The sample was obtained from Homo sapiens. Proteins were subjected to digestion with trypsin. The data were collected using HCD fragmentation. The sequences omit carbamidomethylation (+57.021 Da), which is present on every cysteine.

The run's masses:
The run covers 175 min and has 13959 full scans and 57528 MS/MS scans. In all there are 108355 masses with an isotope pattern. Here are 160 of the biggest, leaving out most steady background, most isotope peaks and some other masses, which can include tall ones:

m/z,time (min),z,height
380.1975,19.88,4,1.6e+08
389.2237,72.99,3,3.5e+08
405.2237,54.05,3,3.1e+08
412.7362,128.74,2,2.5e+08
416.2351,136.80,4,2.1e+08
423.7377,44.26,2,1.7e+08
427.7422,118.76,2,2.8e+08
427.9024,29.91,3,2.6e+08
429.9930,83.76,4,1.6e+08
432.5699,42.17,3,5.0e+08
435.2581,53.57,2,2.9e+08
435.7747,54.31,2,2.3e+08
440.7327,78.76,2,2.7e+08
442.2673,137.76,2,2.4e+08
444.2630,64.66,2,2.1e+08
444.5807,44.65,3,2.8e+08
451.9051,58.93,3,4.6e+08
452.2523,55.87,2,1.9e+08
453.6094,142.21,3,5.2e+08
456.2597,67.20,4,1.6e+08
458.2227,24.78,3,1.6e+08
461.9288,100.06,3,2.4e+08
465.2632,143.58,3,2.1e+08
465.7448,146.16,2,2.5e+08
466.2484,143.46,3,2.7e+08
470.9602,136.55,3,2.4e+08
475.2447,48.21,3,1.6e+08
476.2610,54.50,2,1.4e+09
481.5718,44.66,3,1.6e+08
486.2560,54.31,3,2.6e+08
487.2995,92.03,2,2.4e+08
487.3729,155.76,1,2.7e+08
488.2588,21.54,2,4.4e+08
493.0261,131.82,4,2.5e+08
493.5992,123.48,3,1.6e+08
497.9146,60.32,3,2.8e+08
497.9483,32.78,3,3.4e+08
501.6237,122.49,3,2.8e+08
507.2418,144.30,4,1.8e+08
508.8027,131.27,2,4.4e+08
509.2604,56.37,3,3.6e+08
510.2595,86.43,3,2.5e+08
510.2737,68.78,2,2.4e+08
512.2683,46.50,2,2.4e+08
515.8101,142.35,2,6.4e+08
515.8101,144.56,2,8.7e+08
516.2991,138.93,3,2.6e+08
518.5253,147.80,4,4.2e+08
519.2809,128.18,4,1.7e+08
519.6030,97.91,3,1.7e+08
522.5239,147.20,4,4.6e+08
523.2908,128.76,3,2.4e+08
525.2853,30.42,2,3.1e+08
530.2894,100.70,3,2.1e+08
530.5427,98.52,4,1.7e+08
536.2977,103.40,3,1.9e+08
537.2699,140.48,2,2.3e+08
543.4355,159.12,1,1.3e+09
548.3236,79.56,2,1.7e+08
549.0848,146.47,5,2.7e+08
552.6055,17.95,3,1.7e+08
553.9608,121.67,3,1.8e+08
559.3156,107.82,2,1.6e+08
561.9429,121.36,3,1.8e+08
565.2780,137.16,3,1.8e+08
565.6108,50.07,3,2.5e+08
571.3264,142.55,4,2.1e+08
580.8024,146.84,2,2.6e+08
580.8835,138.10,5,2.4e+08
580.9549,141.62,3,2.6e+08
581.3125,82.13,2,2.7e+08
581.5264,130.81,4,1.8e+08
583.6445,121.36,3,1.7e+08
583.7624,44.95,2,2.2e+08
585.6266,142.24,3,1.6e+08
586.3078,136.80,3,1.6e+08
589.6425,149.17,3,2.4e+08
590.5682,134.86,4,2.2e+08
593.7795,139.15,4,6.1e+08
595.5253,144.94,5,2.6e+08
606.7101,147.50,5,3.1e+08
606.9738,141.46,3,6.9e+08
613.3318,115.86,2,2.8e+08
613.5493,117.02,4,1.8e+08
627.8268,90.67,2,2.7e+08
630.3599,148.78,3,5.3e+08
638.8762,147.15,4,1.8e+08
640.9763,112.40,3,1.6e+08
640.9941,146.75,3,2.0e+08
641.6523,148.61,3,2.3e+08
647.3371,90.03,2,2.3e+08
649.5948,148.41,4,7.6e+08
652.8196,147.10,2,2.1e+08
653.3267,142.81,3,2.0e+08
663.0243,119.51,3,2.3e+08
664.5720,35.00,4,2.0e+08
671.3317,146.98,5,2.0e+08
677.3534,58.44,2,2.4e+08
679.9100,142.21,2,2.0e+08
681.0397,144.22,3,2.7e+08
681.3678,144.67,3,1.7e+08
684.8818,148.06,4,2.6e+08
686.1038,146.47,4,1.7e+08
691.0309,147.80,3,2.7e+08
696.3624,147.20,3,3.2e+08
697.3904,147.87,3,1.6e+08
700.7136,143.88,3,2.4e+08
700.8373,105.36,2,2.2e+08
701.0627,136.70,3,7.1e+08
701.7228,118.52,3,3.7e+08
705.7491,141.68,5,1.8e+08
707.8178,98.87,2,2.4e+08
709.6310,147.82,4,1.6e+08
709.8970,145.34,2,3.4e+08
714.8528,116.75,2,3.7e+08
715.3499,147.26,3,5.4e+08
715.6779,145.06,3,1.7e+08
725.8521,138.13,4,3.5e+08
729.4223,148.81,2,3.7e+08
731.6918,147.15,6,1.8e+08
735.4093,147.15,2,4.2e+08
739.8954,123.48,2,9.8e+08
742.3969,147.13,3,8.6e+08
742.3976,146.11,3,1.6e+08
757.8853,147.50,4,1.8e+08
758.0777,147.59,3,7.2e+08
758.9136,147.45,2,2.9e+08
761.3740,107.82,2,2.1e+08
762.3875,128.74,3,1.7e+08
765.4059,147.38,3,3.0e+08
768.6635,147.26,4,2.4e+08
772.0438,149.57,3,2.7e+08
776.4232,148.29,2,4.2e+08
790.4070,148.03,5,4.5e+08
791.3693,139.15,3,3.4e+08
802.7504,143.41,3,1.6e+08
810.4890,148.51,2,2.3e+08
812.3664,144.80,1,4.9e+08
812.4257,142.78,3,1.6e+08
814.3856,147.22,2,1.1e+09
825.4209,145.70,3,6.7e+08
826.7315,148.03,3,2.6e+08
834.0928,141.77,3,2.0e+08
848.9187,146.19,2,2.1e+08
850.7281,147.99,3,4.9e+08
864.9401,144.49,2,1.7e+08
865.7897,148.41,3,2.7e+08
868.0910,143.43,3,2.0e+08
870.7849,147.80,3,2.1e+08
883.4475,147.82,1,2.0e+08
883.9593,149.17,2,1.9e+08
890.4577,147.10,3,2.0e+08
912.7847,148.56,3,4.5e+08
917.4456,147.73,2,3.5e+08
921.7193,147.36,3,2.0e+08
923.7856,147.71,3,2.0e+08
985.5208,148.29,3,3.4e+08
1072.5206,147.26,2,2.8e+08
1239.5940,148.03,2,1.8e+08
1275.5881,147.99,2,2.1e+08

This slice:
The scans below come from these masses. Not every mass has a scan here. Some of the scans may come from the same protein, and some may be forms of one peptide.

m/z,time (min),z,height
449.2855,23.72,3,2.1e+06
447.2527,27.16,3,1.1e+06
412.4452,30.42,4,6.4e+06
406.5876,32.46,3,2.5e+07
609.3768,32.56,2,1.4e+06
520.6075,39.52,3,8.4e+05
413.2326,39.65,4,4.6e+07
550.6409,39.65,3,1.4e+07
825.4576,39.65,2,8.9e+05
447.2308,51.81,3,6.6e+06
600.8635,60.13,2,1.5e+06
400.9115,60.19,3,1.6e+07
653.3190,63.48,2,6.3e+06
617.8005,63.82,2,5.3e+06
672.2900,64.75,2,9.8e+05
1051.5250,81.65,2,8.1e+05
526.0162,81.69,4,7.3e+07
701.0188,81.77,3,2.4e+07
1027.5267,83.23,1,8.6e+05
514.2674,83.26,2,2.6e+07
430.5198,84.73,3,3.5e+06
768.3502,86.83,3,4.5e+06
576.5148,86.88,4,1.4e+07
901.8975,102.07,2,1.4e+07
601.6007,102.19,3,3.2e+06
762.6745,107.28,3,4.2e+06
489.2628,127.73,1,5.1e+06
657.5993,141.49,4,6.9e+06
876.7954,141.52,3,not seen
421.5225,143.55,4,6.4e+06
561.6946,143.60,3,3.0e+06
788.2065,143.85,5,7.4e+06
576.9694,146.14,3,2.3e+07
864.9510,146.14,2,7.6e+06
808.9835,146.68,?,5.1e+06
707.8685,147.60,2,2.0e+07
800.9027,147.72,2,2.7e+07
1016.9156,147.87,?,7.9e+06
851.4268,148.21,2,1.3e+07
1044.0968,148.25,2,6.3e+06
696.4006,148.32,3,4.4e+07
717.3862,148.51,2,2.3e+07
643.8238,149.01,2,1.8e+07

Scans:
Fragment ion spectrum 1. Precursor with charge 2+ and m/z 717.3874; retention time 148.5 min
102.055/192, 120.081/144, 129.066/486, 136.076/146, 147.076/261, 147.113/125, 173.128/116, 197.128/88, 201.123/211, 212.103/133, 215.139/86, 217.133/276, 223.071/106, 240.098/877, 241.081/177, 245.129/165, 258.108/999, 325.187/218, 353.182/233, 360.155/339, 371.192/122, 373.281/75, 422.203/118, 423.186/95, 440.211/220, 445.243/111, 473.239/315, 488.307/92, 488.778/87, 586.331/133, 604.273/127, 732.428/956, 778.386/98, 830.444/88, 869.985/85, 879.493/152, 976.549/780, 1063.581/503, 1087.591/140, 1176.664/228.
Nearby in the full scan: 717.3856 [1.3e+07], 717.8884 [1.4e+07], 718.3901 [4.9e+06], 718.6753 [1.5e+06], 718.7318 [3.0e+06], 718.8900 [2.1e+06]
Proposed peptide: EQISPFPFDLIK
ID confidence: 99%
Fragment annotation: 102.055 a1, 120.081 F immonium, 147.113 y1, 173.128 internal-IS-CO, 201.123 internal-IS, 217.133 internal-PF-CO, 240.098 b2-H2O, 241.081 b2-NH3, 245.129 internal-PF, 258.108 b2, 353.182 b3-H2O, 360.155 internal-PFD, 371.192 b3, 373.281 y3, 440.211 b4-H2O, 445.243 internal-ISPF, 473.239 internal-PFDL, 488.307 y4, 488.778 y8^2, 604.273 internal-PFPFD, 732.428 y6, 879.493 y7, 976.549 y8, 1063.581 y9, 1176.664 y10

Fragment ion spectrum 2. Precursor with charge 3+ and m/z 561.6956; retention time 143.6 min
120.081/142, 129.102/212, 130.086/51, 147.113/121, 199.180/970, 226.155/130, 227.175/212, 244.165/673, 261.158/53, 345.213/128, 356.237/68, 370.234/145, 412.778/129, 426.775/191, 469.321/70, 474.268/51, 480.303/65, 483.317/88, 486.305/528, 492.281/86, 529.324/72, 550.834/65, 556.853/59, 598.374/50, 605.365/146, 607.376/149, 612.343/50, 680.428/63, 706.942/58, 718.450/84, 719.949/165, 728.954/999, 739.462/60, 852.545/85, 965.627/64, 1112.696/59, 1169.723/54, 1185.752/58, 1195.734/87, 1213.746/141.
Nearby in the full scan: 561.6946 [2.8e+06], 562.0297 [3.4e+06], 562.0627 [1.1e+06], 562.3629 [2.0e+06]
Proposed peptide: LLPFRKPLIIFTPK
ID confidence: 99%
Fragment annotation: 120.081 F immonium, 129.102 y1-H2O, 130.086 y1-NH3, 147.113 y1, 199.180 a2, 226.155 y2-H2O, 227.175 b2, 244.165 y2, 261.158 internal-IF, 345.213 y3, 426.775 b7^2, 474.268 y4-H2O, 483.317 b8^2, 486.305 y12^3, 492.281 y4, 529.324 internal-PFRK, 605.365 y5, 680.428 y11^2, 718.450 y6, 719.949 y12-H2O^2, 728.954 y12^2, 739.462 internal-PFRKPL, 852.545 b7, 965.627 b8

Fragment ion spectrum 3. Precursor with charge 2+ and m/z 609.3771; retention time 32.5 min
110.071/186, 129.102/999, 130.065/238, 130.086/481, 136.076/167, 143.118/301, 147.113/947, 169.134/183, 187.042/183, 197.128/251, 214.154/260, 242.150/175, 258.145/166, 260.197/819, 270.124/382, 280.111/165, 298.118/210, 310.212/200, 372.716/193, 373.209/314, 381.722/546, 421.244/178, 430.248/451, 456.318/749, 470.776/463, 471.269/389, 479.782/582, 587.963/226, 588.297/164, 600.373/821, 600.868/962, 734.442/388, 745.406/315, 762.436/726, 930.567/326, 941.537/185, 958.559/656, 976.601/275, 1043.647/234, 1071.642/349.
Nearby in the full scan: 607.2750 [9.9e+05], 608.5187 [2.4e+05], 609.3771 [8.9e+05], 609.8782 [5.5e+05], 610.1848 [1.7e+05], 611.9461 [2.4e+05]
Proposed peptide: QIHRQVPVLK
ID confidence: 99%
Fragment annotation: 110.071 H immonium, 129.102 y1-H2O, 130.086 y1-NH3, 147.113 y1, 169.134 internal-VP-CO, 197.128 internal-VP, 214.154 a2, 242.150 b2, 260.197 y2, 310.212 internal-PVL, 372.716 b6-H2O^2, 373.209 b6-NH3^2, 381.722 b6^2, 421.244 b7-H2O^2, 430.248 b7^2, 456.318 y4, 470.776 b8-H2O^2, 471.269 b8-NH3^2, 479.782 b8^2, 600.373 parent-H2O^2, 600.868 parent-NH3^2, 734.442 a6, 745.406 b6-NH3, 762.436 b6, 930.567 a8, 941.537 b8-NH3, 958.559 b8, 976.601 y8, 1043.647 a9, 1071.642 b9

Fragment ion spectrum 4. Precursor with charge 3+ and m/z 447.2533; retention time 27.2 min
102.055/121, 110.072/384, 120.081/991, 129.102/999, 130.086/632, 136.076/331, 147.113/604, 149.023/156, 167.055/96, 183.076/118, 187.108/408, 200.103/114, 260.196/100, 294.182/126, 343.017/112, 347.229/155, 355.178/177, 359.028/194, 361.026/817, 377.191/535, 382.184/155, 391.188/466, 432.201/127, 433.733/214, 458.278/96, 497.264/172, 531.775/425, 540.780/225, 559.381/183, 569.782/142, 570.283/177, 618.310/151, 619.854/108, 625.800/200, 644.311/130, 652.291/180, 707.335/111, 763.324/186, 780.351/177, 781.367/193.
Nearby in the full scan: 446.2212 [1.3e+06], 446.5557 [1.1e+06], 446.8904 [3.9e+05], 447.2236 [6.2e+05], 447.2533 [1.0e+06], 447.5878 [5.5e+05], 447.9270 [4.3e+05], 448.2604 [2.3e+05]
Proposed peptide: TGNRNTHLVSLK
ID confidence: 99%
Fragment annotation: 110.072 H immonium, 129.102 y1-H2O, 130.086 y1-NH3, 147.113 y1, 260.196 y2, 347.229 y3, 382.184 b7-H2O^2, 391.188 b7^2, 497.264 b9^2, 531.775 b10-H2O^2, 540.780 b10^2, 559.381 y5, 619.854 y11^2, 644.311 b6, 781.367 b7

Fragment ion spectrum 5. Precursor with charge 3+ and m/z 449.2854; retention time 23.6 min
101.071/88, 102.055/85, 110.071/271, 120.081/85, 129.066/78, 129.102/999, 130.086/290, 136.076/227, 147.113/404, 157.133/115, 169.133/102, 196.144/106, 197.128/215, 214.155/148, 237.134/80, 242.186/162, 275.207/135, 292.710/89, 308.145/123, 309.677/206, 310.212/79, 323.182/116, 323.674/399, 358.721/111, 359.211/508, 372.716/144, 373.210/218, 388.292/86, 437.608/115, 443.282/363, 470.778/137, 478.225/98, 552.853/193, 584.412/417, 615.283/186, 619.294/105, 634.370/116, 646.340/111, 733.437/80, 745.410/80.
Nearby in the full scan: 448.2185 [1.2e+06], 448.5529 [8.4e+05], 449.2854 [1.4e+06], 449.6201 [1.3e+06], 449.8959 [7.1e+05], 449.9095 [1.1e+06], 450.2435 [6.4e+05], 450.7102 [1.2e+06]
Against scan 3, the neutral mass is about 128.09 Da heavier. Shared peaks include that scan's y1. Moved by the same mass: that scan's y2 to 388.292 (y3 here), y4 to 584.412 (y5 here).
Proposed peptide: QIHRQVPVLKK
ID confidence: 99%
Fragment annotation: 101.071 a1, 110.071 H immonium, 129.102 y1-H2O, 130.086 y1-NH3, 147.113 y1, 169.133 internal-VP-CO, 197.128 internal-VP, 214.155 a2, 242.186 internal-LK, 275.207 y2, 292.710 y5^2, 310.212 internal-PVL, 323.182 b5-H2O^2, 323.674 b5-NH3^2, 372.716 b6-H2O^2, 373.210 b6-NH3^2, 388.292 y3, 443.282 parent-H2O^3, 470.778 b8-H2O^2, 552.853 y9^2, 584.412 y5, 646.340 b5-NH3, 745.410 b6-NH3

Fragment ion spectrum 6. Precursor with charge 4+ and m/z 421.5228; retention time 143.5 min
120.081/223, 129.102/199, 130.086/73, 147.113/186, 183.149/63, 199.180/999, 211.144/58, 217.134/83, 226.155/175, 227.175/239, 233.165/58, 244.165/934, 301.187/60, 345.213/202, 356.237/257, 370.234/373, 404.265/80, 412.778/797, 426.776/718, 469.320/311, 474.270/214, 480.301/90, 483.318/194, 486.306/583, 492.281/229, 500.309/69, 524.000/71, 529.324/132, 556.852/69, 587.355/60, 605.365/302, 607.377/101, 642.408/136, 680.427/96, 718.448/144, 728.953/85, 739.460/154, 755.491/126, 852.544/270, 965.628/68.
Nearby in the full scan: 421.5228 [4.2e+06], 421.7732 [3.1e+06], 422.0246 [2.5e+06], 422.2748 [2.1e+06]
The same neutral mass as scan 2, at another charge and at about the same time. The peaks in common include that scan's y2, y3, y4, y5, y6, y11^2, y12^2 and y12^3.
Proposed peptide: LLPFRKPLIIFTPK
ID confidence: 99%
Fragment annotation: 120.081 F immonium, 129.102 y1-H2O, 130.086 y1-NH3, 147.113 y1, 183.149 internal-LP-CO, 199.180 a2, 211.144 internal-LP, 226.155 y2-H2O, 227.175 b2, 244.165 y2, 345.213 y3, 426.776 b7^2, 474.270 y4-H2O, 483.318 b8^2, 486.306 y12^3, 492.281 y4, 524.000 y13^3, 529.324 internal-PFRK, 587.355 y5-H2O, 605.365 y5, 680.427 y11^2, 718.448 y6, 728.953 y12^2, 739.460 internal-PFRKPL, 755.491 b6, 852.544 b7, 965.628 b8

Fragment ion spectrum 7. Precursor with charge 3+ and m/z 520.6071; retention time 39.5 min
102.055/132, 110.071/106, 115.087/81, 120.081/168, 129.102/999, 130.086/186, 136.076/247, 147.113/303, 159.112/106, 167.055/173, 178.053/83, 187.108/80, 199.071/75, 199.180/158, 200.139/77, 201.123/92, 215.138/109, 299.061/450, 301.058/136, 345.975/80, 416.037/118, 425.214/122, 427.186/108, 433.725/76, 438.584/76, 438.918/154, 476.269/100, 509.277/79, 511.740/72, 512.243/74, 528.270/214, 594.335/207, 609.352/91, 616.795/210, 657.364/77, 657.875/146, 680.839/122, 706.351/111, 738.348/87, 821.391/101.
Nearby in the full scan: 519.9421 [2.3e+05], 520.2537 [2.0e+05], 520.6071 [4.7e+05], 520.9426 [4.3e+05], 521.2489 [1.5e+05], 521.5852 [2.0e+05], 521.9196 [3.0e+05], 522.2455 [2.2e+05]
Proposed peptide: AKKPPGENDFDTIK
ID confidence: 90%
Fragment annotation: 102.055 E immonium, 120.081 F immonium, 129.102 y1-H2O, 130.086 y1-NH3, 147.113 y1, 200.139 b2, 476.269 y4, 616.795 y11^2, 680.839 y12^2

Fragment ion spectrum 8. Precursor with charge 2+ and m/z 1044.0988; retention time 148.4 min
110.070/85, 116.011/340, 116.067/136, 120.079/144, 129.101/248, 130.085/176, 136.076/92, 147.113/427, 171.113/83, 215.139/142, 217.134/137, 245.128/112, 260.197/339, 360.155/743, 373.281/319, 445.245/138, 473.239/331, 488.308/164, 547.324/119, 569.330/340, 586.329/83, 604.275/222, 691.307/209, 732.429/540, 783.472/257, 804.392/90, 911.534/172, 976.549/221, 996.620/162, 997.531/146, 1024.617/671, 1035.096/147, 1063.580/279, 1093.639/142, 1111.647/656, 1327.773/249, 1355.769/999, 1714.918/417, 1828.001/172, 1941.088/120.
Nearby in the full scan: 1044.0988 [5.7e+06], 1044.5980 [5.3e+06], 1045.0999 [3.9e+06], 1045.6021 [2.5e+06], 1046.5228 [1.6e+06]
Against scan 1, this peptide measures about 653.42 Da heavier. Shared peaks include scan 1's y1, y3, y4, y6, y8 and y9. Shifted by that mass: scan 1's b2 to 911.534 (b8 here), b3 to 1024.617 (b9 here).
Proposed peptide: VAITRLEQISPFPFDLIK
ID confidence: 99%
Fragment annotation: 120.079 F immonium, 129.101 y1-H2O, 130.085 y1-NH3, 147.113 y1, 171.113 b2, 215.139 internal-IT, 217.134 internal-PF-CO, 245.128 internal-PF, 260.197 y2, 360.155 internal-PFD, 373.281 y3, 445.245 internal-ISPF, 473.239 internal-PFDL, 488.308 y4, 547.324 b10-H2O^2, 604.275 internal-PFPFD, 732.429 y6, 783.472 b7, 911.534 b8, 976.549 y8, 996.620 a9, 1024.617 b9, 1035.096 parent-H2O^2, 1063.580 y9, 1093.639 b10-H2O, 1111.647 b10, 1327.773 a12, 1355.769 b12, 1714.918 b15, 1828.001 b16, 1941.088 b17

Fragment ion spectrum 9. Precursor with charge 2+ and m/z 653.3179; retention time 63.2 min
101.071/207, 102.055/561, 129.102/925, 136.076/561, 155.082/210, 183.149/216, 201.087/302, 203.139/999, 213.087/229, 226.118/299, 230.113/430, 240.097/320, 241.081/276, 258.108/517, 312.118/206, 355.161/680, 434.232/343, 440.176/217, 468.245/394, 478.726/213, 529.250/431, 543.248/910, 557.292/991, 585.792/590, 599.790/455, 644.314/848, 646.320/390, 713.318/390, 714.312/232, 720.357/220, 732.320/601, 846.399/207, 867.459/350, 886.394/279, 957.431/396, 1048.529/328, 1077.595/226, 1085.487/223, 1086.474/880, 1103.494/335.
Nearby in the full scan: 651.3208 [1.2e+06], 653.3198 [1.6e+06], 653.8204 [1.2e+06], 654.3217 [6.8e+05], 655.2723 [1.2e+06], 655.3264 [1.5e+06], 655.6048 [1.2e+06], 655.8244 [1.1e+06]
Proposed peptide: QEAEKYPGAELA
ID confidence: 90%
Fragment annotation: 101.071 a1, 102.055 E immonium, 136.076 Y immonium, 155.082 internal-PG, 201.087 internal-EA, 203.139 y2, 226.118 internal-PGA, 230.113 a2, 240.097 b2-H2O, 241.081 b2-NH3, 258.108 b2, 312.118 b3-NH3, 355.161 internal-PGAE, 440.176 b4-H2O, 468.245 internal-PGAEL, 478.726 b9-H2O^2, 543.248 b10-H2O^2, 557.292 y6, 599.790 b11-H2O^2, 644.314 parent-H2O^2, 720.357 y7, 732.320 b6-NH3, 846.399 b7, 886.394 b8-NH3, 957.431 b9-NH3, 1048.529 y10, 1085.487 b10-H2O, 1086.474 b10-NH3, 1103.494 b10

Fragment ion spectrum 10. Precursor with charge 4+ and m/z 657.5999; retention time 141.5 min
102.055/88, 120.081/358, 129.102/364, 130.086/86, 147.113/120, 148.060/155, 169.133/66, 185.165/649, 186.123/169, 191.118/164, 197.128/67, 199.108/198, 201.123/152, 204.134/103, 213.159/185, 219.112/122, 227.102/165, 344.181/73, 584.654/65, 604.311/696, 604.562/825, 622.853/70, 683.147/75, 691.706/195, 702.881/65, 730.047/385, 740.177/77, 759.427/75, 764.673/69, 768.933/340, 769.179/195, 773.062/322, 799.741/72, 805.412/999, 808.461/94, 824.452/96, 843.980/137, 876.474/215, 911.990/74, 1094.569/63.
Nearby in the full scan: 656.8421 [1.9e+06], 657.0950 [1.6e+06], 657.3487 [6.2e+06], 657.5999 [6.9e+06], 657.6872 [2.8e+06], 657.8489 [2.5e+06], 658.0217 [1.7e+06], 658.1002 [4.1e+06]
Proposed peptide: VIPEDGAAARAPEQVQRLIFCTGK as its M+1 isotope
ID confidence: 90%
Fragment annotation: 102.055 E immonium, 120.081 F immonium, 129.102 y1-H2O, 130.086 y1-NH3, 147.113 y1, 185.165 a2, 186.123 y2-H2O, 199.108 internal-PE-CO, 204.134 y2, 213.159 b2, 227.102 internal-PE, 604.311 y22^4, 604.562 y22^4 iso1, 691.706 y19^3, 730.047 y20^3, 773.062 y21^3, 805.412 y22^3, 1094.569 y20^2

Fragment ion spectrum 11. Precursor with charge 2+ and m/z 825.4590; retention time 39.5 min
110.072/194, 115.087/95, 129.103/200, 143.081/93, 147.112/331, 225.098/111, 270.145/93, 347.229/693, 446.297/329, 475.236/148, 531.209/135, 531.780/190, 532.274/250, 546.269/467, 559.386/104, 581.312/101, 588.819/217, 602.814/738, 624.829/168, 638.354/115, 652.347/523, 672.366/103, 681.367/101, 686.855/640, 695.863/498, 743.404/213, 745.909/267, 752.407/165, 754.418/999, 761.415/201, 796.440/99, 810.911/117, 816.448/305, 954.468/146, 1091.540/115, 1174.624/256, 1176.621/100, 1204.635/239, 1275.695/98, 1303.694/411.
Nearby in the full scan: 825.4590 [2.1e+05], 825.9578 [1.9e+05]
Relative to scan 4, this peptide measures about 310.17 Da heavier. Recurring here: scan 4's y1, y3 and y5. Moved by the same mass, divided by the ion's charge: that scan's b6 to 954.468 (b10 here), b7 to 1091.540 (b11 here), b7^2 to 546.269 (b11^2 here), b9^2 to 652.347 (b13^2 here), b10^2 to 695.863 (b14^2 here).
Proposed peptide: AAPATGNRNTHLVSLK
ID confidence: 90%
Fragment annotation: 110.072 H immonium, 115.087 a2, 129.103 y1-H2O, 143.081 b2, 147.112 y1, 270.145 internal-PAT, 347.229 y3, 446.297 y4, 546.269 b11^2, 559.386 y5, 602.814 b12^2, 652.347 b13^2, 686.855 b14-H2O^2, 695.863 b14^2, 743.404 b15-H2O^2, 745.909 y14-NH3^2, 752.407 b15^2, 754.418 y14^2, 816.448 parent-H2O^2, 954.468 b10, 1091.540 b11, 1176.621 a12, 1204.635 b12, 1275.695 a13, 1303.694 b13

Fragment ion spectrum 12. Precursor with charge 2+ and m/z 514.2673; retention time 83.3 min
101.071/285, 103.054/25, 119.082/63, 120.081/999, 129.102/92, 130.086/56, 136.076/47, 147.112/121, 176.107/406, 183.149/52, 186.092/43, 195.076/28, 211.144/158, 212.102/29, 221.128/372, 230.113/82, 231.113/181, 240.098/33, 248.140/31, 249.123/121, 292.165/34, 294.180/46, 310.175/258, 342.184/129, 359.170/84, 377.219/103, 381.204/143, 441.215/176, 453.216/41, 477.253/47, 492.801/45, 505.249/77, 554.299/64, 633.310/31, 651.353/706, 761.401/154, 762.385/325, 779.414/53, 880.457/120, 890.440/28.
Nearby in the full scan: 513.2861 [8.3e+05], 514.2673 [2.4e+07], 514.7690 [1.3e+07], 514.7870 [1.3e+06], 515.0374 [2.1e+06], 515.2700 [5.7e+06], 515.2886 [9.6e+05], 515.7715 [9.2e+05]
Proposed peptide: FTQPLMYK
ID confidence: 99%
Fragment annotation: 101.071 Q immonium, 120.081 F immonium, 129.102 y1-H2O, 130.086 y1-NH3, 136.076 Y immonium, 147.112 y1, 183.149 internal-PL-CO, 211.144 internal-PL, 212.102 internal-TQ-H2O, 221.128 a2, 230.113 internal-TQ, 231.113 b2-H2O, 249.123 b2, 292.165 y2-H2O, 310.175 y2, 342.184 internal-PLM, 359.170 b3-H2O, 441.215 y3, 505.249 internal-PLMY, 554.299 y4, 651.353 y5, 762.385 y6-NH3, 779.414 y6, 880.457 y7

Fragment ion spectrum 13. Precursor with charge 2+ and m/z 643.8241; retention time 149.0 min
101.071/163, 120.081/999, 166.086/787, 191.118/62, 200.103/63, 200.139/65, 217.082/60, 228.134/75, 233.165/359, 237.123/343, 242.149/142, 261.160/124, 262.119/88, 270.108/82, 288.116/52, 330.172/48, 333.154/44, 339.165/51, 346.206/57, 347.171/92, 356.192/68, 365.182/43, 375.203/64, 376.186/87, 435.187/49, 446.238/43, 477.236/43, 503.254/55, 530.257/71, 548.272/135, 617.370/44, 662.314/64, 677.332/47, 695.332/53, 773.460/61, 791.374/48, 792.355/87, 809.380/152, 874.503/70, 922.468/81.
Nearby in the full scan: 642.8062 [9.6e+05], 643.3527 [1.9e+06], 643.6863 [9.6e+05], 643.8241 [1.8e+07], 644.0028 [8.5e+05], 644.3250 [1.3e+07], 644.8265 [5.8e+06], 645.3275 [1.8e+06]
Proposed peptide: FLDTAFNLQAF
ID confidence: 99%
Fragment annotation: 101.071 Q immonium, 120.081 F immonium, 166.086 y1, 200.103 internal-QA, 200.139 internal-NL-CO, 217.082 internal-DT, 228.134 internal-NL, 233.165 a2, 237.123 y2, 242.149 internal-LQ, 261.160 b2, 262.119 internal-FN, 270.108 internal-DTA-H2O, 288.116 internal-DTA, 333.154 internal-AFN, 347.171 y3-H2O, 356.192 internal-NLQ, 365.182 y3, 375.203 internal-FNL, 376.186 b3, 435.187 internal-DTAF, 446.238 internal-AFNL, 477.236 b4, 530.257 b5-H2O, 548.272 b5, 677.332 b6-H2O, 791.374 b7-H2O, 792.355 b7-NH3, 809.380 b7, 922.468 b8

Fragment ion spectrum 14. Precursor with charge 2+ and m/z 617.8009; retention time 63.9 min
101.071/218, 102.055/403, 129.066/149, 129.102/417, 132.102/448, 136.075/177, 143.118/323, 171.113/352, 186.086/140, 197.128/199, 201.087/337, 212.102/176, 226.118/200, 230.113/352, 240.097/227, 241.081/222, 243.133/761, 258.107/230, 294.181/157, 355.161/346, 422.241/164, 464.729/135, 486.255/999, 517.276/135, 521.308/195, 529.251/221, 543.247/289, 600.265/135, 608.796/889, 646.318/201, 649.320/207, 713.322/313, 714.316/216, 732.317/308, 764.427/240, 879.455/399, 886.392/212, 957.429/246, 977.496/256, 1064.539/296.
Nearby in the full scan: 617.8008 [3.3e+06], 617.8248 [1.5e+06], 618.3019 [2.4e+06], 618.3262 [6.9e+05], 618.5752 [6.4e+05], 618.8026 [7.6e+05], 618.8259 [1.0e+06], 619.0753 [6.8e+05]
Against scan 9, the neutral mass is about 71.03 Da lighter. Shared peaks include scan 9's b2. Moved by the same mass: that scan's y2 to 132.102 (y1 here), y6 to 486.255 (y5 here), y7 to 649.320 (y6 here), y10 to 977.496 (y9 here).
Proposed peptide: QEAEKYPGAEL
ID confidence: 85%
Fragment annotation: 101.071 a1, 102.055 E immonium, 129.066 internal-GA, 132.102 y1, 136.075 Y immonium, 201.087 internal-EA, 226.118 internal-PGA, 230.113 a2, 240.097 b2-H2O, 241.081 b2-NH3, 243.133 y2-H2O, 258.107 b2, 355.161 internal-PGAE, 486.255 y5, 543.247 b10-H2O^2, 608.796 parent-H2O^2, 649.320 y6, 732.317 b6-NH3, 886.392 b8-NH3, 957.429 b9-NH3, 977.496 y9

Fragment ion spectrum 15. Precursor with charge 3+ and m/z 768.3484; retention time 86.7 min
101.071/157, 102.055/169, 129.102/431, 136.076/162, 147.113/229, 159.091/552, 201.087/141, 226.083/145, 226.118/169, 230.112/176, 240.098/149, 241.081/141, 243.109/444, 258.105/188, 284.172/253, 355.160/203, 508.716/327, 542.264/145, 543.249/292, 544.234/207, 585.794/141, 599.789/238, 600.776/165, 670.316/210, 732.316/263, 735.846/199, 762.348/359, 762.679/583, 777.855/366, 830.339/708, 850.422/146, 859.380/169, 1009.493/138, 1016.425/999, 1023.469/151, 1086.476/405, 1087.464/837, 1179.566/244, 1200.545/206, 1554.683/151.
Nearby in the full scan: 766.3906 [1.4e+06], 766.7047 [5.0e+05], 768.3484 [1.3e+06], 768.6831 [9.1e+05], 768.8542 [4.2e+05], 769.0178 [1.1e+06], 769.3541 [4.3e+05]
Against scan 9, this peptide measures about 997.40 Da heavier. Recurring here: that scan's b2. Shifted by that mass: scan 9's y2 to 1200.545 (y9 here), y6 to 1554.683 (y13 here).
Proposed peptide: QEAEKYPGAELAWCQEEHK
ID confidence: 99%
Fragment annotation: 101.071 a1, 102.055 E immonium, 129.102 y1-H2O, 136.076 Y immonium, 147.113 y1, 159.091 W immonium, 201.087 internal-EA, 226.118 internal-PGA, 230.112 a2, 240.098 b2-H2O, 241.081 b2-NH3, 258.105 b2, 284.172 y2, 355.160 internal-PGAE, 508.716 y7^2, 542.264 y4, 543.249 b10-H2O^2, 544.234 y8^2, 599.789 b11-H2O^2, 600.776 y9^2, 670.316 y5, 732.316 b6-NH3, 762.348 parent-H2O^3, 762.679 parent-NH3^3, 777.855 y13^2, 830.339 y6, 859.380 y14^2, 1016.425 y7, 1023.469 y17^2, 1086.476 b10-NH3, 1087.464 y8, 1200.545 y9, 1554.683 y13

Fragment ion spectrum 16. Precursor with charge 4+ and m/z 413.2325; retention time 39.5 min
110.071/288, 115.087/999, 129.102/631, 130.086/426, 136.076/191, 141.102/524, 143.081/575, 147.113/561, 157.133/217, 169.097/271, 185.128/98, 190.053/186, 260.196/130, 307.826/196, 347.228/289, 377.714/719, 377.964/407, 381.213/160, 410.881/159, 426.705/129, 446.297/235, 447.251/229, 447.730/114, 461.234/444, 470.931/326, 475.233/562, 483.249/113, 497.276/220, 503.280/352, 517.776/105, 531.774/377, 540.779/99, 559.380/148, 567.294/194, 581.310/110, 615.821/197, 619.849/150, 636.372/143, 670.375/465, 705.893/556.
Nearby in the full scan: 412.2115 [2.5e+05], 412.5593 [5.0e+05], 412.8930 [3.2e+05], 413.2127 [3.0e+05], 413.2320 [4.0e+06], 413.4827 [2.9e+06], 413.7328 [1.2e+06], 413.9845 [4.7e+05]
The same neutral mass as scan 11, in a different charge state and at about the same time. The peaks in common include that scan's b2, y1, y3, y4 and y5.
Proposed peptide: AAPATGNRNTHLVSLK
ID confidence: 99%
Fragment annotation: 110.071 H immonium, 115.087 a2, 129.102 y1-H2O, 130.086 y1-NH3, 141.102 internal-AP-CO, 143.081 b2, 147.113 y1, 169.097 internal-AP, 260.196 y2, 347.228 y3, 377.714 y14^4, 377.964 y14^4 iso1, 446.297 y4, 447.251 y12^3, 470.931 y13^3, 503.280 y14^3, 559.380 y5, 619.849 y11^2, 670.375 y12^2, 705.893 y13^2

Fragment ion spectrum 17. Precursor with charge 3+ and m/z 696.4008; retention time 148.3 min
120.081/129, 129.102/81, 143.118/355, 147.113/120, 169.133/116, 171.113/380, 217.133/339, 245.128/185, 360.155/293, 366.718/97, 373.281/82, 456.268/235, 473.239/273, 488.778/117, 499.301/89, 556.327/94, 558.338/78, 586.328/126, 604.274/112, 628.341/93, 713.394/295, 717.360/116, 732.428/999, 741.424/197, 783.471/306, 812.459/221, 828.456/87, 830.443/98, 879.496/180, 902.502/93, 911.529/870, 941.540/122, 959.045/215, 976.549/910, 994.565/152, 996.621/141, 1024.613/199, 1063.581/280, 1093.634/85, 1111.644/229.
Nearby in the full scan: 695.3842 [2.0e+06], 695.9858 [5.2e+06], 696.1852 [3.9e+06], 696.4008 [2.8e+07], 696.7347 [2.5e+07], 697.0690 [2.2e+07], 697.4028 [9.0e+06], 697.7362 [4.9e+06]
Same neutral mass as scan 8, in a different charge state and at about the same time. Shared peaks include that scan's b8, b9, b10, y1, y3, y6, y8 and y9.
Proposed peptide: VAITRLEQISPFPFDLIK
ID confidence: 99%
Fragment annotation: 120.081 F immonium, 129.102 y1-H2O, 143.118 a2, 147.113 y1, 171.113 b2, 217.133 internal-PF-CO, 245.128 internal-PF, 360.155 internal-PFD, 366.718 y6^2, 373.281 y3, 456.268 b8^2, 473.239 internal-PFDL, 488.778 y8^2, 556.327 b10^2, 604.274 internal-PFPFD, 717.360 internal-PFPFDL, 732.428 y6, 783.471 b7, 879.496 y7, 902.502 y15^2, 911.529 b8, 959.045 y16^2, 976.549 y8, 994.565 y17^2, 996.621 a9, 1024.613 b9, 1063.581 y9, 1093.634 b10-H2O, 1111.644 b10

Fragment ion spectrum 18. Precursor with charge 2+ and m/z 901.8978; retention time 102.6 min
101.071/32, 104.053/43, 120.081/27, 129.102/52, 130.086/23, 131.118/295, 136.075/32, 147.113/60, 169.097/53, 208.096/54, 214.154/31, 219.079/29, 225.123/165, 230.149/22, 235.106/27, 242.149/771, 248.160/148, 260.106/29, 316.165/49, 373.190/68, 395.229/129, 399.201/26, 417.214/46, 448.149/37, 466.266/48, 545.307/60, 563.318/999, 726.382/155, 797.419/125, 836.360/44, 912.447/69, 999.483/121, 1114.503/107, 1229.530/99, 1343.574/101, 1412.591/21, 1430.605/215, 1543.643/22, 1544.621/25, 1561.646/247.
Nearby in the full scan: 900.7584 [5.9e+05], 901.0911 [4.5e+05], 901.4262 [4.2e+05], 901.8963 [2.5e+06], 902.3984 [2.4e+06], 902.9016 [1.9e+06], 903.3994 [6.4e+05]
Proposed peptide: LQMSNDDSDAYPAFTK
ID confidence: 99%
Fragment annotation: 101.071 Q immonium, 104.053 M immonium, 120.081 F immonium, 129.102 y1-H2O, 130.086 y1-NH3, 136.075 Y immonium, 147.113 y1, 169.097 internal-PA, 214.154 a2, 219.079 internal-MS, 225.123 b2-NH3, 230.149 y2-H2O, 235.106 internal-AY, 242.149 b2, 248.160 y2, 260.106 internal-QM, 316.165 internal-PAF, 373.190 b3, 395.229 y3, 417.214 internal-PAFT, 448.149 internal-MSND, 466.266 y4, 545.307 y5-H2O, 563.318 y5, 726.382 y6, 797.419 y7, 912.447 y8, 999.483 y9, 1114.503 y10, 1229.530 y11, 1343.574 y12, 1412.591 y13-H2O, 1430.605 y13, 1543.643 y14-H2O, 1544.621 y14-NH3, 1561.646 y14

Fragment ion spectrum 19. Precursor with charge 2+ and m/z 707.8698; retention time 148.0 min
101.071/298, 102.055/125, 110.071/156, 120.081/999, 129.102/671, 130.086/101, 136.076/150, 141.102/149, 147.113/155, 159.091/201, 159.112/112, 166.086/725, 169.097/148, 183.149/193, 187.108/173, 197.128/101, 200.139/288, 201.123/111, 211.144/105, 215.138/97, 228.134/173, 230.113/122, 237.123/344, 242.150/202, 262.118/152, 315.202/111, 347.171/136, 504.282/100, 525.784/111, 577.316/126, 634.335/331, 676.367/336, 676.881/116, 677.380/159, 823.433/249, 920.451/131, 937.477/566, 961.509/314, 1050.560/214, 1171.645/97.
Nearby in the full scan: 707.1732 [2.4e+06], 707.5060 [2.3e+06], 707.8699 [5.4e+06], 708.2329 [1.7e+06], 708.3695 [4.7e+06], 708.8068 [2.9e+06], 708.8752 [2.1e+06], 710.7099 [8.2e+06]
Against scan 13, this peptide measures about 128.09 Da heavier. The peaks in common include scan 13's y1 and y2. Moved by the same mass: that scan's b3 to 504.282 (b4 here), b5 to 676.367 (b6 here), b7 to 937.477 (b8 here), b8 to 1050.560 (b9 here).
Proposed peptide: KFLDTAFNLQAF
ID confidence: 99%
Fragment annotation: 101.071 Q immonium, 120.081 F immonium, 166.086 y1, 200.139 internal-NL-CO, 228.134 internal-NL, 237.123 y2, 242.150 internal-LQ, 262.118 internal-FN, 347.171 y3-H2O, 504.282 b4, 525.784 b9^2, 676.367 b6, 823.433 b7, 920.451 b8-NH3, 937.477 b8, 1050.560 b9

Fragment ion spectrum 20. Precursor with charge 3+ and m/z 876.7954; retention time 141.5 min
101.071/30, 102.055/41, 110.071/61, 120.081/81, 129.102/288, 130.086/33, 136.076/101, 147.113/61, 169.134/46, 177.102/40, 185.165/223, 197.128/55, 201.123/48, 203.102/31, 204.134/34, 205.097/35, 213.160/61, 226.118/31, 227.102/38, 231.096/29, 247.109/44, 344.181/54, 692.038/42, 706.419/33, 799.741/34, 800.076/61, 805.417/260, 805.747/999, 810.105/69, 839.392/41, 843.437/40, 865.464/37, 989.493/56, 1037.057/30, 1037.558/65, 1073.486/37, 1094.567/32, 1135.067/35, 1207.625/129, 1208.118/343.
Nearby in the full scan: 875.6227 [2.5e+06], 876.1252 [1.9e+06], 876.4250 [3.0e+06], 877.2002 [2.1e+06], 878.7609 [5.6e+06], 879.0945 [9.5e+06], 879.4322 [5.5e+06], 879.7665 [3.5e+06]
Proposed peptide: VIPEDGAAARAPEQVQRLIFCTGK as its M+2 isotope
ID confidence: 60%
Fragment annotation: 101.071 Q immonium, 102.055 E immonium, 120.081 F immonium, 129.102 y1-H2O, 130.086 y1-NH3, 147.113 y1, 185.165 a2, 204.134 y2, 213.160 b2, 805.417 y22^3, 805.747 y22^3 iso1, 1037.057 y19^2, 1037.558 y19^2 iso1, 1094.567 y20^2, 1207.625 y22^2, 1208.118 y22^2 iso1

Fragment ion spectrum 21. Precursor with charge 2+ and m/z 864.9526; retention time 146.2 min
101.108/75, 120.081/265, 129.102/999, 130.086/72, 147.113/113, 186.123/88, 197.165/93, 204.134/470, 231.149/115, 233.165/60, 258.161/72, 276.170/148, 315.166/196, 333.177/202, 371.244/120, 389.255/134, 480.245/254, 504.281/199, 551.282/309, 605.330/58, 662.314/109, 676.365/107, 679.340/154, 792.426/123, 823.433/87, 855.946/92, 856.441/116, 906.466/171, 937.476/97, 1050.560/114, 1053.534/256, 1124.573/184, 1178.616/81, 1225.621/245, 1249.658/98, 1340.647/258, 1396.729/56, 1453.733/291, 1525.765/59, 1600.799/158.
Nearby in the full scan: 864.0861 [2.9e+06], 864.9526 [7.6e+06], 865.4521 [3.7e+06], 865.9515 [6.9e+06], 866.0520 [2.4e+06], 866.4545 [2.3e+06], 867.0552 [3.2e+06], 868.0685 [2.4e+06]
Relative to scan 19, the neutral mass is about 314.17 Da heavier. Recurring here: that scan's b4, b6, b7, b8 and b9. Moved by the same mass: scan 19's y1 to 480.245 (y4 here), y2 to 551.282 (y5 here).
Proposed peptide: KFLDTAFNLQAFEGK
ID confidence: 99%
Fragment annotation: 101.108 a1, 120.081 F immonium, 129.102 y1-H2O, 130.086 y1-NH3, 147.113 y1, 186.123 y2-H2O, 204.134 y2, 258.161 b2-H2O, 276.170 b2, 315.166 y3-H2O, 333.177 y3, 371.244 b3-H2O, 389.255 b3, 480.245 y4, 504.281 b4, 551.282 y5, 605.330 b5, 662.314 y6-NH3, 676.365 b6, 679.340 y6, 792.426 y7, 823.433 b7, 855.946 parent-H2O^2, 856.441 parent-NH3^2, 906.466 y8, 937.476 b8, 1050.560 b9, 1053.534 y9, 1124.573 y10, 1178.616 b10, 1225.621 y11, 1249.658 b11, 1340.647 y12, 1396.729 b12, 1453.733 y13, 1525.765 b13, 1600.799 y14

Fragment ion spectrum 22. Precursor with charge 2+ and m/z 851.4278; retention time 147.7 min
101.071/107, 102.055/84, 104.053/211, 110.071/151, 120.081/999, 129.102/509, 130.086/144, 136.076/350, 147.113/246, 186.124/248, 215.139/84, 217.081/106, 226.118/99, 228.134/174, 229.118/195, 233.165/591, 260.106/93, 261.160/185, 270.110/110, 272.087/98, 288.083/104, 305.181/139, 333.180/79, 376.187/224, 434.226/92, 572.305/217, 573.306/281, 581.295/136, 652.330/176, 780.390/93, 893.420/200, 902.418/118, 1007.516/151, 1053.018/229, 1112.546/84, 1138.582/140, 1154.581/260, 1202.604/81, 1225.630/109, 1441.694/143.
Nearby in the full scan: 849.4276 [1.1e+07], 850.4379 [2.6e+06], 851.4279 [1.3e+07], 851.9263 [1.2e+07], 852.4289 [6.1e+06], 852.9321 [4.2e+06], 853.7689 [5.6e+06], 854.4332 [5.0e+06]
Against scan 13, the neutral mass is about 415.21 Da heavier. Shared peaks include that scan's b2 and b3. Shifted by that mass: scan 13's y1 to 581.295 (y5 here), y2 to 652.330 (y6 here), y3 to 780.390 (y7 here).
Proposed peptide: FLDTAFNLQAFEGKT
ID confidence: 99%
Fragment annotation: 101.071 Q immonium, 102.055 y1-H2O, 120.081 F immonium, 186.124 internal-GK, 217.081 internal-DT, 228.134 internal-NL, 229.118 internal-LD, 233.165 a2, 261.160 b2, 305.181 y3, 376.187 b3, 434.226 y4, 581.295 y5, 652.330 y6, 780.390 y7, 1007.516 y9, 1154.581 y10, 1225.630 y11, 1441.694 y13

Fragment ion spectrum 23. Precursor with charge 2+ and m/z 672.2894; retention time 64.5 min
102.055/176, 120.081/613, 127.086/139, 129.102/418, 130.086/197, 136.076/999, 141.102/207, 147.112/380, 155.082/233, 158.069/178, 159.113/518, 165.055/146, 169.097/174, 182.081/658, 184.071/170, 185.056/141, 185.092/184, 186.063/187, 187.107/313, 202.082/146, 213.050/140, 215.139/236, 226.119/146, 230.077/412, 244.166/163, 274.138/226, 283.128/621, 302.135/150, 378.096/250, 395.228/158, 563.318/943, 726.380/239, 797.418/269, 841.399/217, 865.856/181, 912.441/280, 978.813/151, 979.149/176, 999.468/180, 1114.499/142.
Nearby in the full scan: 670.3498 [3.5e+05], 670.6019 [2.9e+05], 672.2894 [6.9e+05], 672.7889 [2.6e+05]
Against scan 18, this peptide measures about 459.22 Da lighter. Shared peaks include that scan's y1, y3, y5, y6, y7, y8, y9 and y10.
Proposed peptide: NDDSDAYPAFTK
ID confidence: 99%
Fragment annotation: 120.081 F immonium, 129.102 y1-H2O, 130.086 y1-NH3, 136.076 Y immonium, 141.102 internal-PA-CO, 147.112 y1, 169.097 internal-PA, 202.082 a2, 213.050 b2-NH3, 230.077 b2, 395.228 y3, 563.318 y5, 726.380 y6, 797.418 y7, 912.441 y8, 999.468 y9, 1114.499 y10

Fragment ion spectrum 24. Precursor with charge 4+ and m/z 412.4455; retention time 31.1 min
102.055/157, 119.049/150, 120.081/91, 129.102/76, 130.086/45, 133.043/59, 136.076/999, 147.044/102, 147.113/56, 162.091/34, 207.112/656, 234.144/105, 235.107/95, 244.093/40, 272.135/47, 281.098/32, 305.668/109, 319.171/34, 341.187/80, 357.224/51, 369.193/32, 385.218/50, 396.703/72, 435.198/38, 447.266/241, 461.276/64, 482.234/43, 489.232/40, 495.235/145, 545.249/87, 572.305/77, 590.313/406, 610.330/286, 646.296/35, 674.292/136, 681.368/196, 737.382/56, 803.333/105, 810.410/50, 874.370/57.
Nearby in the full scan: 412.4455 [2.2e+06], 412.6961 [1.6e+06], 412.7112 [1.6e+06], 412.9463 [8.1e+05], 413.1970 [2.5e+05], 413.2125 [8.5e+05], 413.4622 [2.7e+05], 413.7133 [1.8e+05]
Proposed peptide: YDRICEEAYGRSK
ID confidence: 99%
Fragment annotation: 102.055 E immonium, 129.102 y1-H2O, 130.086 y1-NH3, 133.043 C(cam) immonium, 136.076 Y immonium, 147.113 y1, 207.112 internal-AY-CO, 234.144 y2, 235.107 internal-AY, 272.135 internal-DR, 305.668 y5^2, 341.187 y6^2, 385.218 internal-DRI, 396.703 y7-H2O^2, 435.198 b3, 447.266 y4, 495.235 y12^3, 545.249 internal-DRIC, 610.330 y5, 681.368 y6, 810.410 y7

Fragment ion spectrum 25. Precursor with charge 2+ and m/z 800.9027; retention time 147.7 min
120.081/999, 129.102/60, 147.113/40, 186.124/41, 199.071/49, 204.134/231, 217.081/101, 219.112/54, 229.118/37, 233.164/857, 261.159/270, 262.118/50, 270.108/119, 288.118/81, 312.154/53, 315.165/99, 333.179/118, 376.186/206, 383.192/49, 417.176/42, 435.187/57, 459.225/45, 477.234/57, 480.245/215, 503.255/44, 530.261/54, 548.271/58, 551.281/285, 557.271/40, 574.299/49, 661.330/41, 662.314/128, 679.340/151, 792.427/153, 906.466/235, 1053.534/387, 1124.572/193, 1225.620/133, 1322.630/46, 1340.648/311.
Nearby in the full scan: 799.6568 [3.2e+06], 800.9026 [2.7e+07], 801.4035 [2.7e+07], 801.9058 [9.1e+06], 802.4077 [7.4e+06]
Compared with scan 22, this peptide measures about 101.05 Da lighter. Shared peaks include that scan's b2 and b3. Moved by the same mass: that scan's y3 to 204.134 (y2 here), y4 to 333.179 (y3 here), y5 to 480.245 (y4 here), y6 to 551.281 (y5 here), y7 to 679.340 (y6 here).
Proposed peptide: FLDTAFNLQAFEGK
ID confidence: 99%
Fragment annotation: 120.081 F immonium, 129.102 y1-H2O, 147.113 y1, 186.124 y2-H2O, 199.071 internal-DT-H2O, 204.134 y2, 217.081 internal-DT, 219.112 internal-AF, 229.118 internal-LD, 233.164 a2, 261.159 b2, 262.118 internal-FN, 270.108 internal-DTA-H2O, 288.118 internal-DTA, 315.165 y3-H2O, 333.179 y3, 376.186 b3, 435.187 internal-DTAF, 459.225 b4-H2O, 477.234 b4, 480.245 y4, 530.261 b5-H2O, 548.271 b5, 551.281 y5, 661.330 y6-H2O, 662.314 y6-NH3, 679.340 y6, 792.427 y7, 906.466 y8, 1053.534 y9, 1124.572 y10, 1225.620 y11, 1322.630 y12-H2O, 1340.648 y12

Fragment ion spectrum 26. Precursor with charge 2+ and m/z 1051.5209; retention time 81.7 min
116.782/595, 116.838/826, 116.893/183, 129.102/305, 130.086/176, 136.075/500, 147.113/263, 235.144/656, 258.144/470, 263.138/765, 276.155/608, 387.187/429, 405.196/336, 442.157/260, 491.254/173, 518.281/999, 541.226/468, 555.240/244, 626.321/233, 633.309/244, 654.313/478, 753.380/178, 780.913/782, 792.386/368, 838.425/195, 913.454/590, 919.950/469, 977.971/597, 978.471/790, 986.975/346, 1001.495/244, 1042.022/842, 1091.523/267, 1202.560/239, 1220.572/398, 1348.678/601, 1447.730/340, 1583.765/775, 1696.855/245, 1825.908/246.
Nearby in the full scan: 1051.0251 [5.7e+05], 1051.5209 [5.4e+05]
Proposed peptide: VYYDLVKERSSQDLEEK as its M+1 isotope
ID confidence: 90%
Fragment annotation: 129.102 y1-H2O, 130.086 y1-NH3, 136.075 Y immonium, 147.113 y1, 235.144 a2, 258.144 y2-H2O, 263.138 b2, 276.155 y2, 387.187 y3-H2O, 405.196 y3, 442.157 internal-YYD, 518.281 y4, 541.226 b4, 555.240 internal-YYDL, 626.321 a5, 633.309 y5, 654.313 b5, 753.380 b6, 780.913 y13^2, 792.386 b13^2, 838.425 y14^2, 913.454 b15^2, 919.950 y15^2, 977.971 b16^2, 978.471 b16^2 iso1, 1001.495 y16^2, 1042.022 parent-H2O^2, 1091.523 y9, 1202.560 y10-H2O, 1220.572 y10, 1348.678 y11, 1447.730 y12, 1583.765 b13, 1696.855 b14, 1825.908 b15

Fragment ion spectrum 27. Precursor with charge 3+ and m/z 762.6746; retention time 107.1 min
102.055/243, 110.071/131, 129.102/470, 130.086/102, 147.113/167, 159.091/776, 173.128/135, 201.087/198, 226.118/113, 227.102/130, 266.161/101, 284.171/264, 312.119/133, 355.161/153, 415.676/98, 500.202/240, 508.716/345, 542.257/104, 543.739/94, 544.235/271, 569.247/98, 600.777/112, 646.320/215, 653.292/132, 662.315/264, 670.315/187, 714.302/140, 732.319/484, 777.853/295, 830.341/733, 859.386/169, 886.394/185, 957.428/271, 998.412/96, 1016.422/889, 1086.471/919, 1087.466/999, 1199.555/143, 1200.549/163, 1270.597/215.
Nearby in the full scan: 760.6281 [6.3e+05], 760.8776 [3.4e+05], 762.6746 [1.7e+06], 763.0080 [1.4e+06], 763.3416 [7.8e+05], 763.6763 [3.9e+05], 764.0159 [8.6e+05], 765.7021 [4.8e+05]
Against scan 15, the neutral mass is about 17.02 Da lighter. The peaks in common include that scan's y7, y7^2, y8, y8^2, y9, y9^2, y13^2 and y14^2.
Proposed peptide: [-17.0265]-QEAEKYPGAELAWCQEEHK
ID confidence: 99%
Fragment annotation: 102.055 E immonium, 110.071 H immonium, 129.102 y1-H2O, 130.086 y1-NH3, 147.113 y1, 159.091 W immonium, 201.087 internal-EA, 226.118 internal-PGA, 266.161 y2-H2O, 284.171 y2, 312.119 b3, 355.161 internal-PGAE, 415.676 y6^2, 500.202 y7-NH3^2, 508.716 y7^2, 542.257 y4, 543.739 b10^2, 544.235 y8^2, 600.777 y9^2, 653.292 y5-NH3, 670.315 y5, 714.302 b6-H2O, 732.319 b6, 777.853 y13^2, 830.341 y6, 859.386 y14^2, 886.394 b8, 957.428 b9, 998.412 y7-H2O, 1016.422 y7, 1086.471 b10, 1087.466 y8, 1199.555 b11, 1200.549 y9, 1270.597 b12

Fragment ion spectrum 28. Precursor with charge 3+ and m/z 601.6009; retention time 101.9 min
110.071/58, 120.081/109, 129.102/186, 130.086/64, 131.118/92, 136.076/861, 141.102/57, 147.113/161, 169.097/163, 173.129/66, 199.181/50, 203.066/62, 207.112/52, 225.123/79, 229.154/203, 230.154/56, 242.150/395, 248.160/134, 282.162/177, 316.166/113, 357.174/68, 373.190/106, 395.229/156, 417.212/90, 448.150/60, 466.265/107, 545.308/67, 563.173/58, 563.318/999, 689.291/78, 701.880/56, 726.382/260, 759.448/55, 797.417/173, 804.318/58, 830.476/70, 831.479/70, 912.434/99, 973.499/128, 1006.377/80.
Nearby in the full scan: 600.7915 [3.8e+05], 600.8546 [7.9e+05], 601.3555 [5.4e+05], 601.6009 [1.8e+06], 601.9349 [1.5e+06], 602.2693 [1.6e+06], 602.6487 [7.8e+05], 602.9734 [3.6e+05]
The same neutral mass as scan 18, at another charge. Recurring here: that scan's b3, y1, y2, y3, y4, y5, y6 and y7.
Proposed peptide: LQMSNDDSDAYPAFTK
ID confidence: 99%
Fragment annotation: 120.081 F immonium, 129.102 y1-H2O, 130.086 y1-NH3, 136.076 Y immonium, 141.102 internal-PA-CO, 147.113 y1, 169.097 internal-PA, 203.066 internal-DS, 225.123 b2-NH3, 242.150 b2, 248.160 y2, 282.162 y5^2, 316.166 internal-PAF, 373.190 b3, 395.229 y3, 417.212 internal-PAFT, 448.150 internal-MSND, 466.265 y4, 545.308 y5-H2O, 563.318 y5, 689.291 b6, 726.382 y6, 797.417 y7, 804.318 b7, 1006.377 b9

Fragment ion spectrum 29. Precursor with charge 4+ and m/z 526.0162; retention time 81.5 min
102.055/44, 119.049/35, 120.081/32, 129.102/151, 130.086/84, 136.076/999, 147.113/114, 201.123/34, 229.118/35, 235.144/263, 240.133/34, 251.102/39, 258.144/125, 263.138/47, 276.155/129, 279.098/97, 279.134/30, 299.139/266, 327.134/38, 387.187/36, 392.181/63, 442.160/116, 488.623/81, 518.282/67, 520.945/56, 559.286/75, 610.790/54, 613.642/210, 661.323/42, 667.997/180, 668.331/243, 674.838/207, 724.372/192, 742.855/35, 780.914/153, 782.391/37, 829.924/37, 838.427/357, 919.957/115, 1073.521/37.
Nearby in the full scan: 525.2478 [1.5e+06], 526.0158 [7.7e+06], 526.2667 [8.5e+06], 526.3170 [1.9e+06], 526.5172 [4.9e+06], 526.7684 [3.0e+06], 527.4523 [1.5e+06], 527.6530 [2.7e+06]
Proposed peptide: VYYDLVKERSSQDLEEK
ID confidence: 99%
Fragment annotation: 102.055 E immonium, 129.102 y1-H2O, 130.086 y1-NH3, 136.076 Y immonium, 147.113 y1, 201.123 internal-DL-CO, 229.118 internal-DL, 235.144 a2, 251.102 internal-YD-CO, 258.144 y2-H2O, 263.138 b2, 276.155 y2, 279.098 internal-YD, 299.139 internal-YY-CO, 327.134 internal-YY, 387.187 y3-H2O, 392.181 internal-YDL, 442.160 internal-YYD, 518.282 y4, 520.945 y13^3, 559.286 y14^3, 610.790 y10^2, 613.642 y15^3, 667.997 y16^3, 668.331 y16^3 iso1, 674.838 y11^2, 724.372 y12^2, 780.914 y13^2, 838.427 y14^2, 919.957 y15^2, 1073.521 y9-H2O

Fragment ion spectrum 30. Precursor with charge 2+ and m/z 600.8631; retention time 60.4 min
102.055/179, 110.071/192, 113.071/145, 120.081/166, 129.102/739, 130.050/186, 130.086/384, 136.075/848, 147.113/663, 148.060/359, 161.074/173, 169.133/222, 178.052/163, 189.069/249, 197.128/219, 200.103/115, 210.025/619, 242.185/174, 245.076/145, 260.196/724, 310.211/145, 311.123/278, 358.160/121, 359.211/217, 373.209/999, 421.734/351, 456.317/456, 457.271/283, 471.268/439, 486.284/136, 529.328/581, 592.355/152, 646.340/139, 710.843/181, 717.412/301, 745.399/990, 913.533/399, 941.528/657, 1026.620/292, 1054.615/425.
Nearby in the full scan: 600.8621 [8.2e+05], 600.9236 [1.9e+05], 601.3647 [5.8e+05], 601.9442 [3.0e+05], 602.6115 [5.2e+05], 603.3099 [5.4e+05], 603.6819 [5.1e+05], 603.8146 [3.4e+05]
Relative to scan 3, this peptide measures about 17.03 Da lighter. Shared peaks include that scan's y1, y2 and y4. Moved by the same mass, divided by the ion's charge: scan 3's b6^2 to 373.209, b7^2 to 421.734, b8 to 941.528, b8^2 to 471.268, b9 to 1054.615.
Proposed peptide: [-17.0265]-QIHRQVPVLK
ID confidence: 98%
Fragment annotation: 110.071 H immonium, 129.102 y1-H2O, 130.086 y1-NH3, 147.113 y1, 197.128 a2, 242.185 y2-H2O, 260.196 y2, 310.211 internal-PVL, 373.209 b6^2, 421.734 b7^2, 456.317 y4, 471.268 b8^2, 592.355 parent-NH3^2, 646.340 b5, 913.533 a8, 941.528 b8, 1026.620 a9, 1054.615 b9

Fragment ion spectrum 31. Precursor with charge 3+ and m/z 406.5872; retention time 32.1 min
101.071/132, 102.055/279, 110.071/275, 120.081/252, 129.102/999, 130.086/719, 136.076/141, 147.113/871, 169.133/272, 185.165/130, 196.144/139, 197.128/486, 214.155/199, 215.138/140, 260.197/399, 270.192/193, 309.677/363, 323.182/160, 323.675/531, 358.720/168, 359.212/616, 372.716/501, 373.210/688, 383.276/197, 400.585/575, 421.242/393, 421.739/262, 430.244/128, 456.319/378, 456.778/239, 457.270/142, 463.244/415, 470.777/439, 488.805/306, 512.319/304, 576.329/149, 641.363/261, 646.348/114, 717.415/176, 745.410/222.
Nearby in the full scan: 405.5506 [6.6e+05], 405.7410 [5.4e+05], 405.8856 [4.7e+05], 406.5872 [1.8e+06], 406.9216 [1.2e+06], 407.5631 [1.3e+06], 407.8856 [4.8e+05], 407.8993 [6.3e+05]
The same neutral mass as scan 3, at another charge and at about the same time. The peaks in common include that scan's b7^2, y1, y2 and y4.
Proposed peptide: QIHRQVPVLK
ID confidence: 99%
Fragment annotation: 101.071 a1, 110.071 H immonium, 129.102 y1-H2O, 130.086 y1-NH3, 147.113 y1, 169.133 internal-VP-CO, 197.128 internal-VP, 214.155 a2, 260.197 y2, 323.182 b5-H2O^2, 323.675 b5-NH3^2, 372.716 b6-H2O^2, 373.210 b6-NH3^2, 400.585 parent-H2O^3, 421.242 b7-H2O^2, 421.739 b7-NH3^2, 430.244 b7^2, 456.319 y4, 470.777 b8-H2O^2, 488.805 y8^2, 745.410 b6-NH3

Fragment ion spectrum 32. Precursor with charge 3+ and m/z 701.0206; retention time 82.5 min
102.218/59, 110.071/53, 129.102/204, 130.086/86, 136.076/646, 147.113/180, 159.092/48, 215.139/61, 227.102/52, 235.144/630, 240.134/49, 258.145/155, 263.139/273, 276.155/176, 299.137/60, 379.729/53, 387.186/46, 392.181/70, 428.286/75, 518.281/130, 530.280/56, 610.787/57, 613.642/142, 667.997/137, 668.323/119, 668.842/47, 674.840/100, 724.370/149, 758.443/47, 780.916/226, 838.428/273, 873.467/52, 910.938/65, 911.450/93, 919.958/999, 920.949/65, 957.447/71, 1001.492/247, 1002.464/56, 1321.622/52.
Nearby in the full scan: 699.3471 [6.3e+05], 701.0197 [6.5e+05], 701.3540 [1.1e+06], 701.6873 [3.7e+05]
The same neutral mass as scan 29, in a different charge state. Recurring here: scan 29's y10^2, y11^2, y12^2, y13^2, y14^2, y15^2, y15^3 and y16^3.
Proposed peptide: VYYDLVKERSSQDLEEK
ID confidence: 99%
Fragment annotation: 129.102 y1-H2O, 130.086 y1-NH3, 136.076 Y immonium, 147.113 y1, 235.144 a2, 258.145 y2-H2O, 263.139 b2, 276.155 y2, 387.186 y3-H2O, 392.181 internal-YDL, 518.281 y4, 610.787 y10^2, 613.642 y15^3, 667.997 y16^3, 674.840 y11^2, 724.370 y12^2, 780.916 y13^2, 838.428 y14^2, 911.450 y15-NH3^2, 919.958 y15^2, 1001.492 y16^2

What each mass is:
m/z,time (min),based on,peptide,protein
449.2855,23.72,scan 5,QIHRQVPVLKK,OGDHL
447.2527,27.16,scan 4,TGNRNTHLVSLK,OGDHL
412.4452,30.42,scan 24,YDRICEEAYGRSK,OGDHL
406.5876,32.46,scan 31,QIHRQVPVLK,OGDHL
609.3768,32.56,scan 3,QIHRQVPVLK,OGDHL
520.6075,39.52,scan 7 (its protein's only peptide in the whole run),AKKPPGENDFDTIK,MAST1 (rests on one peptide)
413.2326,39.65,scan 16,AAPATGNRNTHLVSLK,OGDHL
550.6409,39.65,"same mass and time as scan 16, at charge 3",AAPATGNRNTHLVSLK,OGDHL
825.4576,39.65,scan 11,AAPATGNRNTHLVSLK,OGDHL
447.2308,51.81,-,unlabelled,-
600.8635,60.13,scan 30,[-17.0265]-QIHRQVPVLK,OGDHL
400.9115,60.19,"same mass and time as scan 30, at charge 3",[-17.0265]-QIHRQVPVLK,OGDHL
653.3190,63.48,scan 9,QEAEKYPGAELA,OGDHL
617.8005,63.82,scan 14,QEAEKYPGAEL,OGDHL
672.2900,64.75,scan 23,NDDSDAYPAFTK,OGDHL
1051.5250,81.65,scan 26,VYYDLVKERSSQDLEEK as its M+1 isotope,OGDHL
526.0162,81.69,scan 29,VYYDLVKERSSQDLEEK,OGDHL
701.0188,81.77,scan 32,VYYDLVKERSSQDLEEK,OGDHL
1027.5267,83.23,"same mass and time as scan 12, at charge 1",FTQPLMYK,OGDHL (or a close relative)
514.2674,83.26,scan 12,FTQPLMYK,OGDHL (or a close relative)
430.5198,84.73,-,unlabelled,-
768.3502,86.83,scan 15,QEAEKYPGAELAWCQEEHK,OGDHL
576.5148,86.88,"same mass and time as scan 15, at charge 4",QEAEKYPGAELAWCQEEHK,OGDHL
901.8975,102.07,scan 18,LQMSNDDSDAYPAFTK,OGDHL
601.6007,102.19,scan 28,LQMSNDDSDAYPAFTK,OGDHL
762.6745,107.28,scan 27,[-17.0265]-QEAEKYPGAELAWCQEEHK,OGDHL
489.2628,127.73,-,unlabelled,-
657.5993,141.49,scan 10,VIPEDGAAARAPEQVQRLIFCTGK as its M+1 isotope,OGDHL
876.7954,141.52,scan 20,VIPEDGAAARAPEQVQRLIFCTGK as its M+2 isotope (uncertain),"OGDHL, if the peptide is right"
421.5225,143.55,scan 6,LLPFRKPLIIFTPK,OGDHL (or a close relative)
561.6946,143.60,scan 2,LLPFRKPLIIFTPK,OGDHL (or a close relative)
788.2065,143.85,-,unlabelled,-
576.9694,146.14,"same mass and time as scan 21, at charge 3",KFLDTAFNLQAFEGK,OGDHL
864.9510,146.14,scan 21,KFLDTAFNLQAFEGK,OGDHL
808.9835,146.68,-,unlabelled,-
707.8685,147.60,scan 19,KFLDTAFNLQAF,OGDHL
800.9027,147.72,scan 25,FLDTAFNLQAFEGK,OGDHL
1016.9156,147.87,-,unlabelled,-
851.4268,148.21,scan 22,FLDTAFNLQAFEGKT,OGDHL
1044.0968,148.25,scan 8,VAITRLEQISPFPFDLIK,OGDHL
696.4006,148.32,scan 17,VAITRLEQISPFPFDLIK,OGDHL
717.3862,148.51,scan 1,EQISPFPFDLIK,OGDHL
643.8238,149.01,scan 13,FLDTAFNLQAF,OGDHL

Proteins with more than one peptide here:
- Scans 1, 2, 3, 4, 5, 6, 8, 9, 10, 11, 12, 13, 14, 15, 16, 17, 18, 19, 21, 22, 23, 24, 25, 26, 27, 28, 29, 30, 31 and 32: 21 peptides of 2-oxoglutarate dehydrogenase-like, mitochondrial (OGDHL, Q9ULD0). These scans cover residues 508-526, 549-561, 786-801, 833-846, 870-947 and 978-1009 of its 1010 residues. 2 of the peptides could also come from a close relative. Scan 20 may belong here too.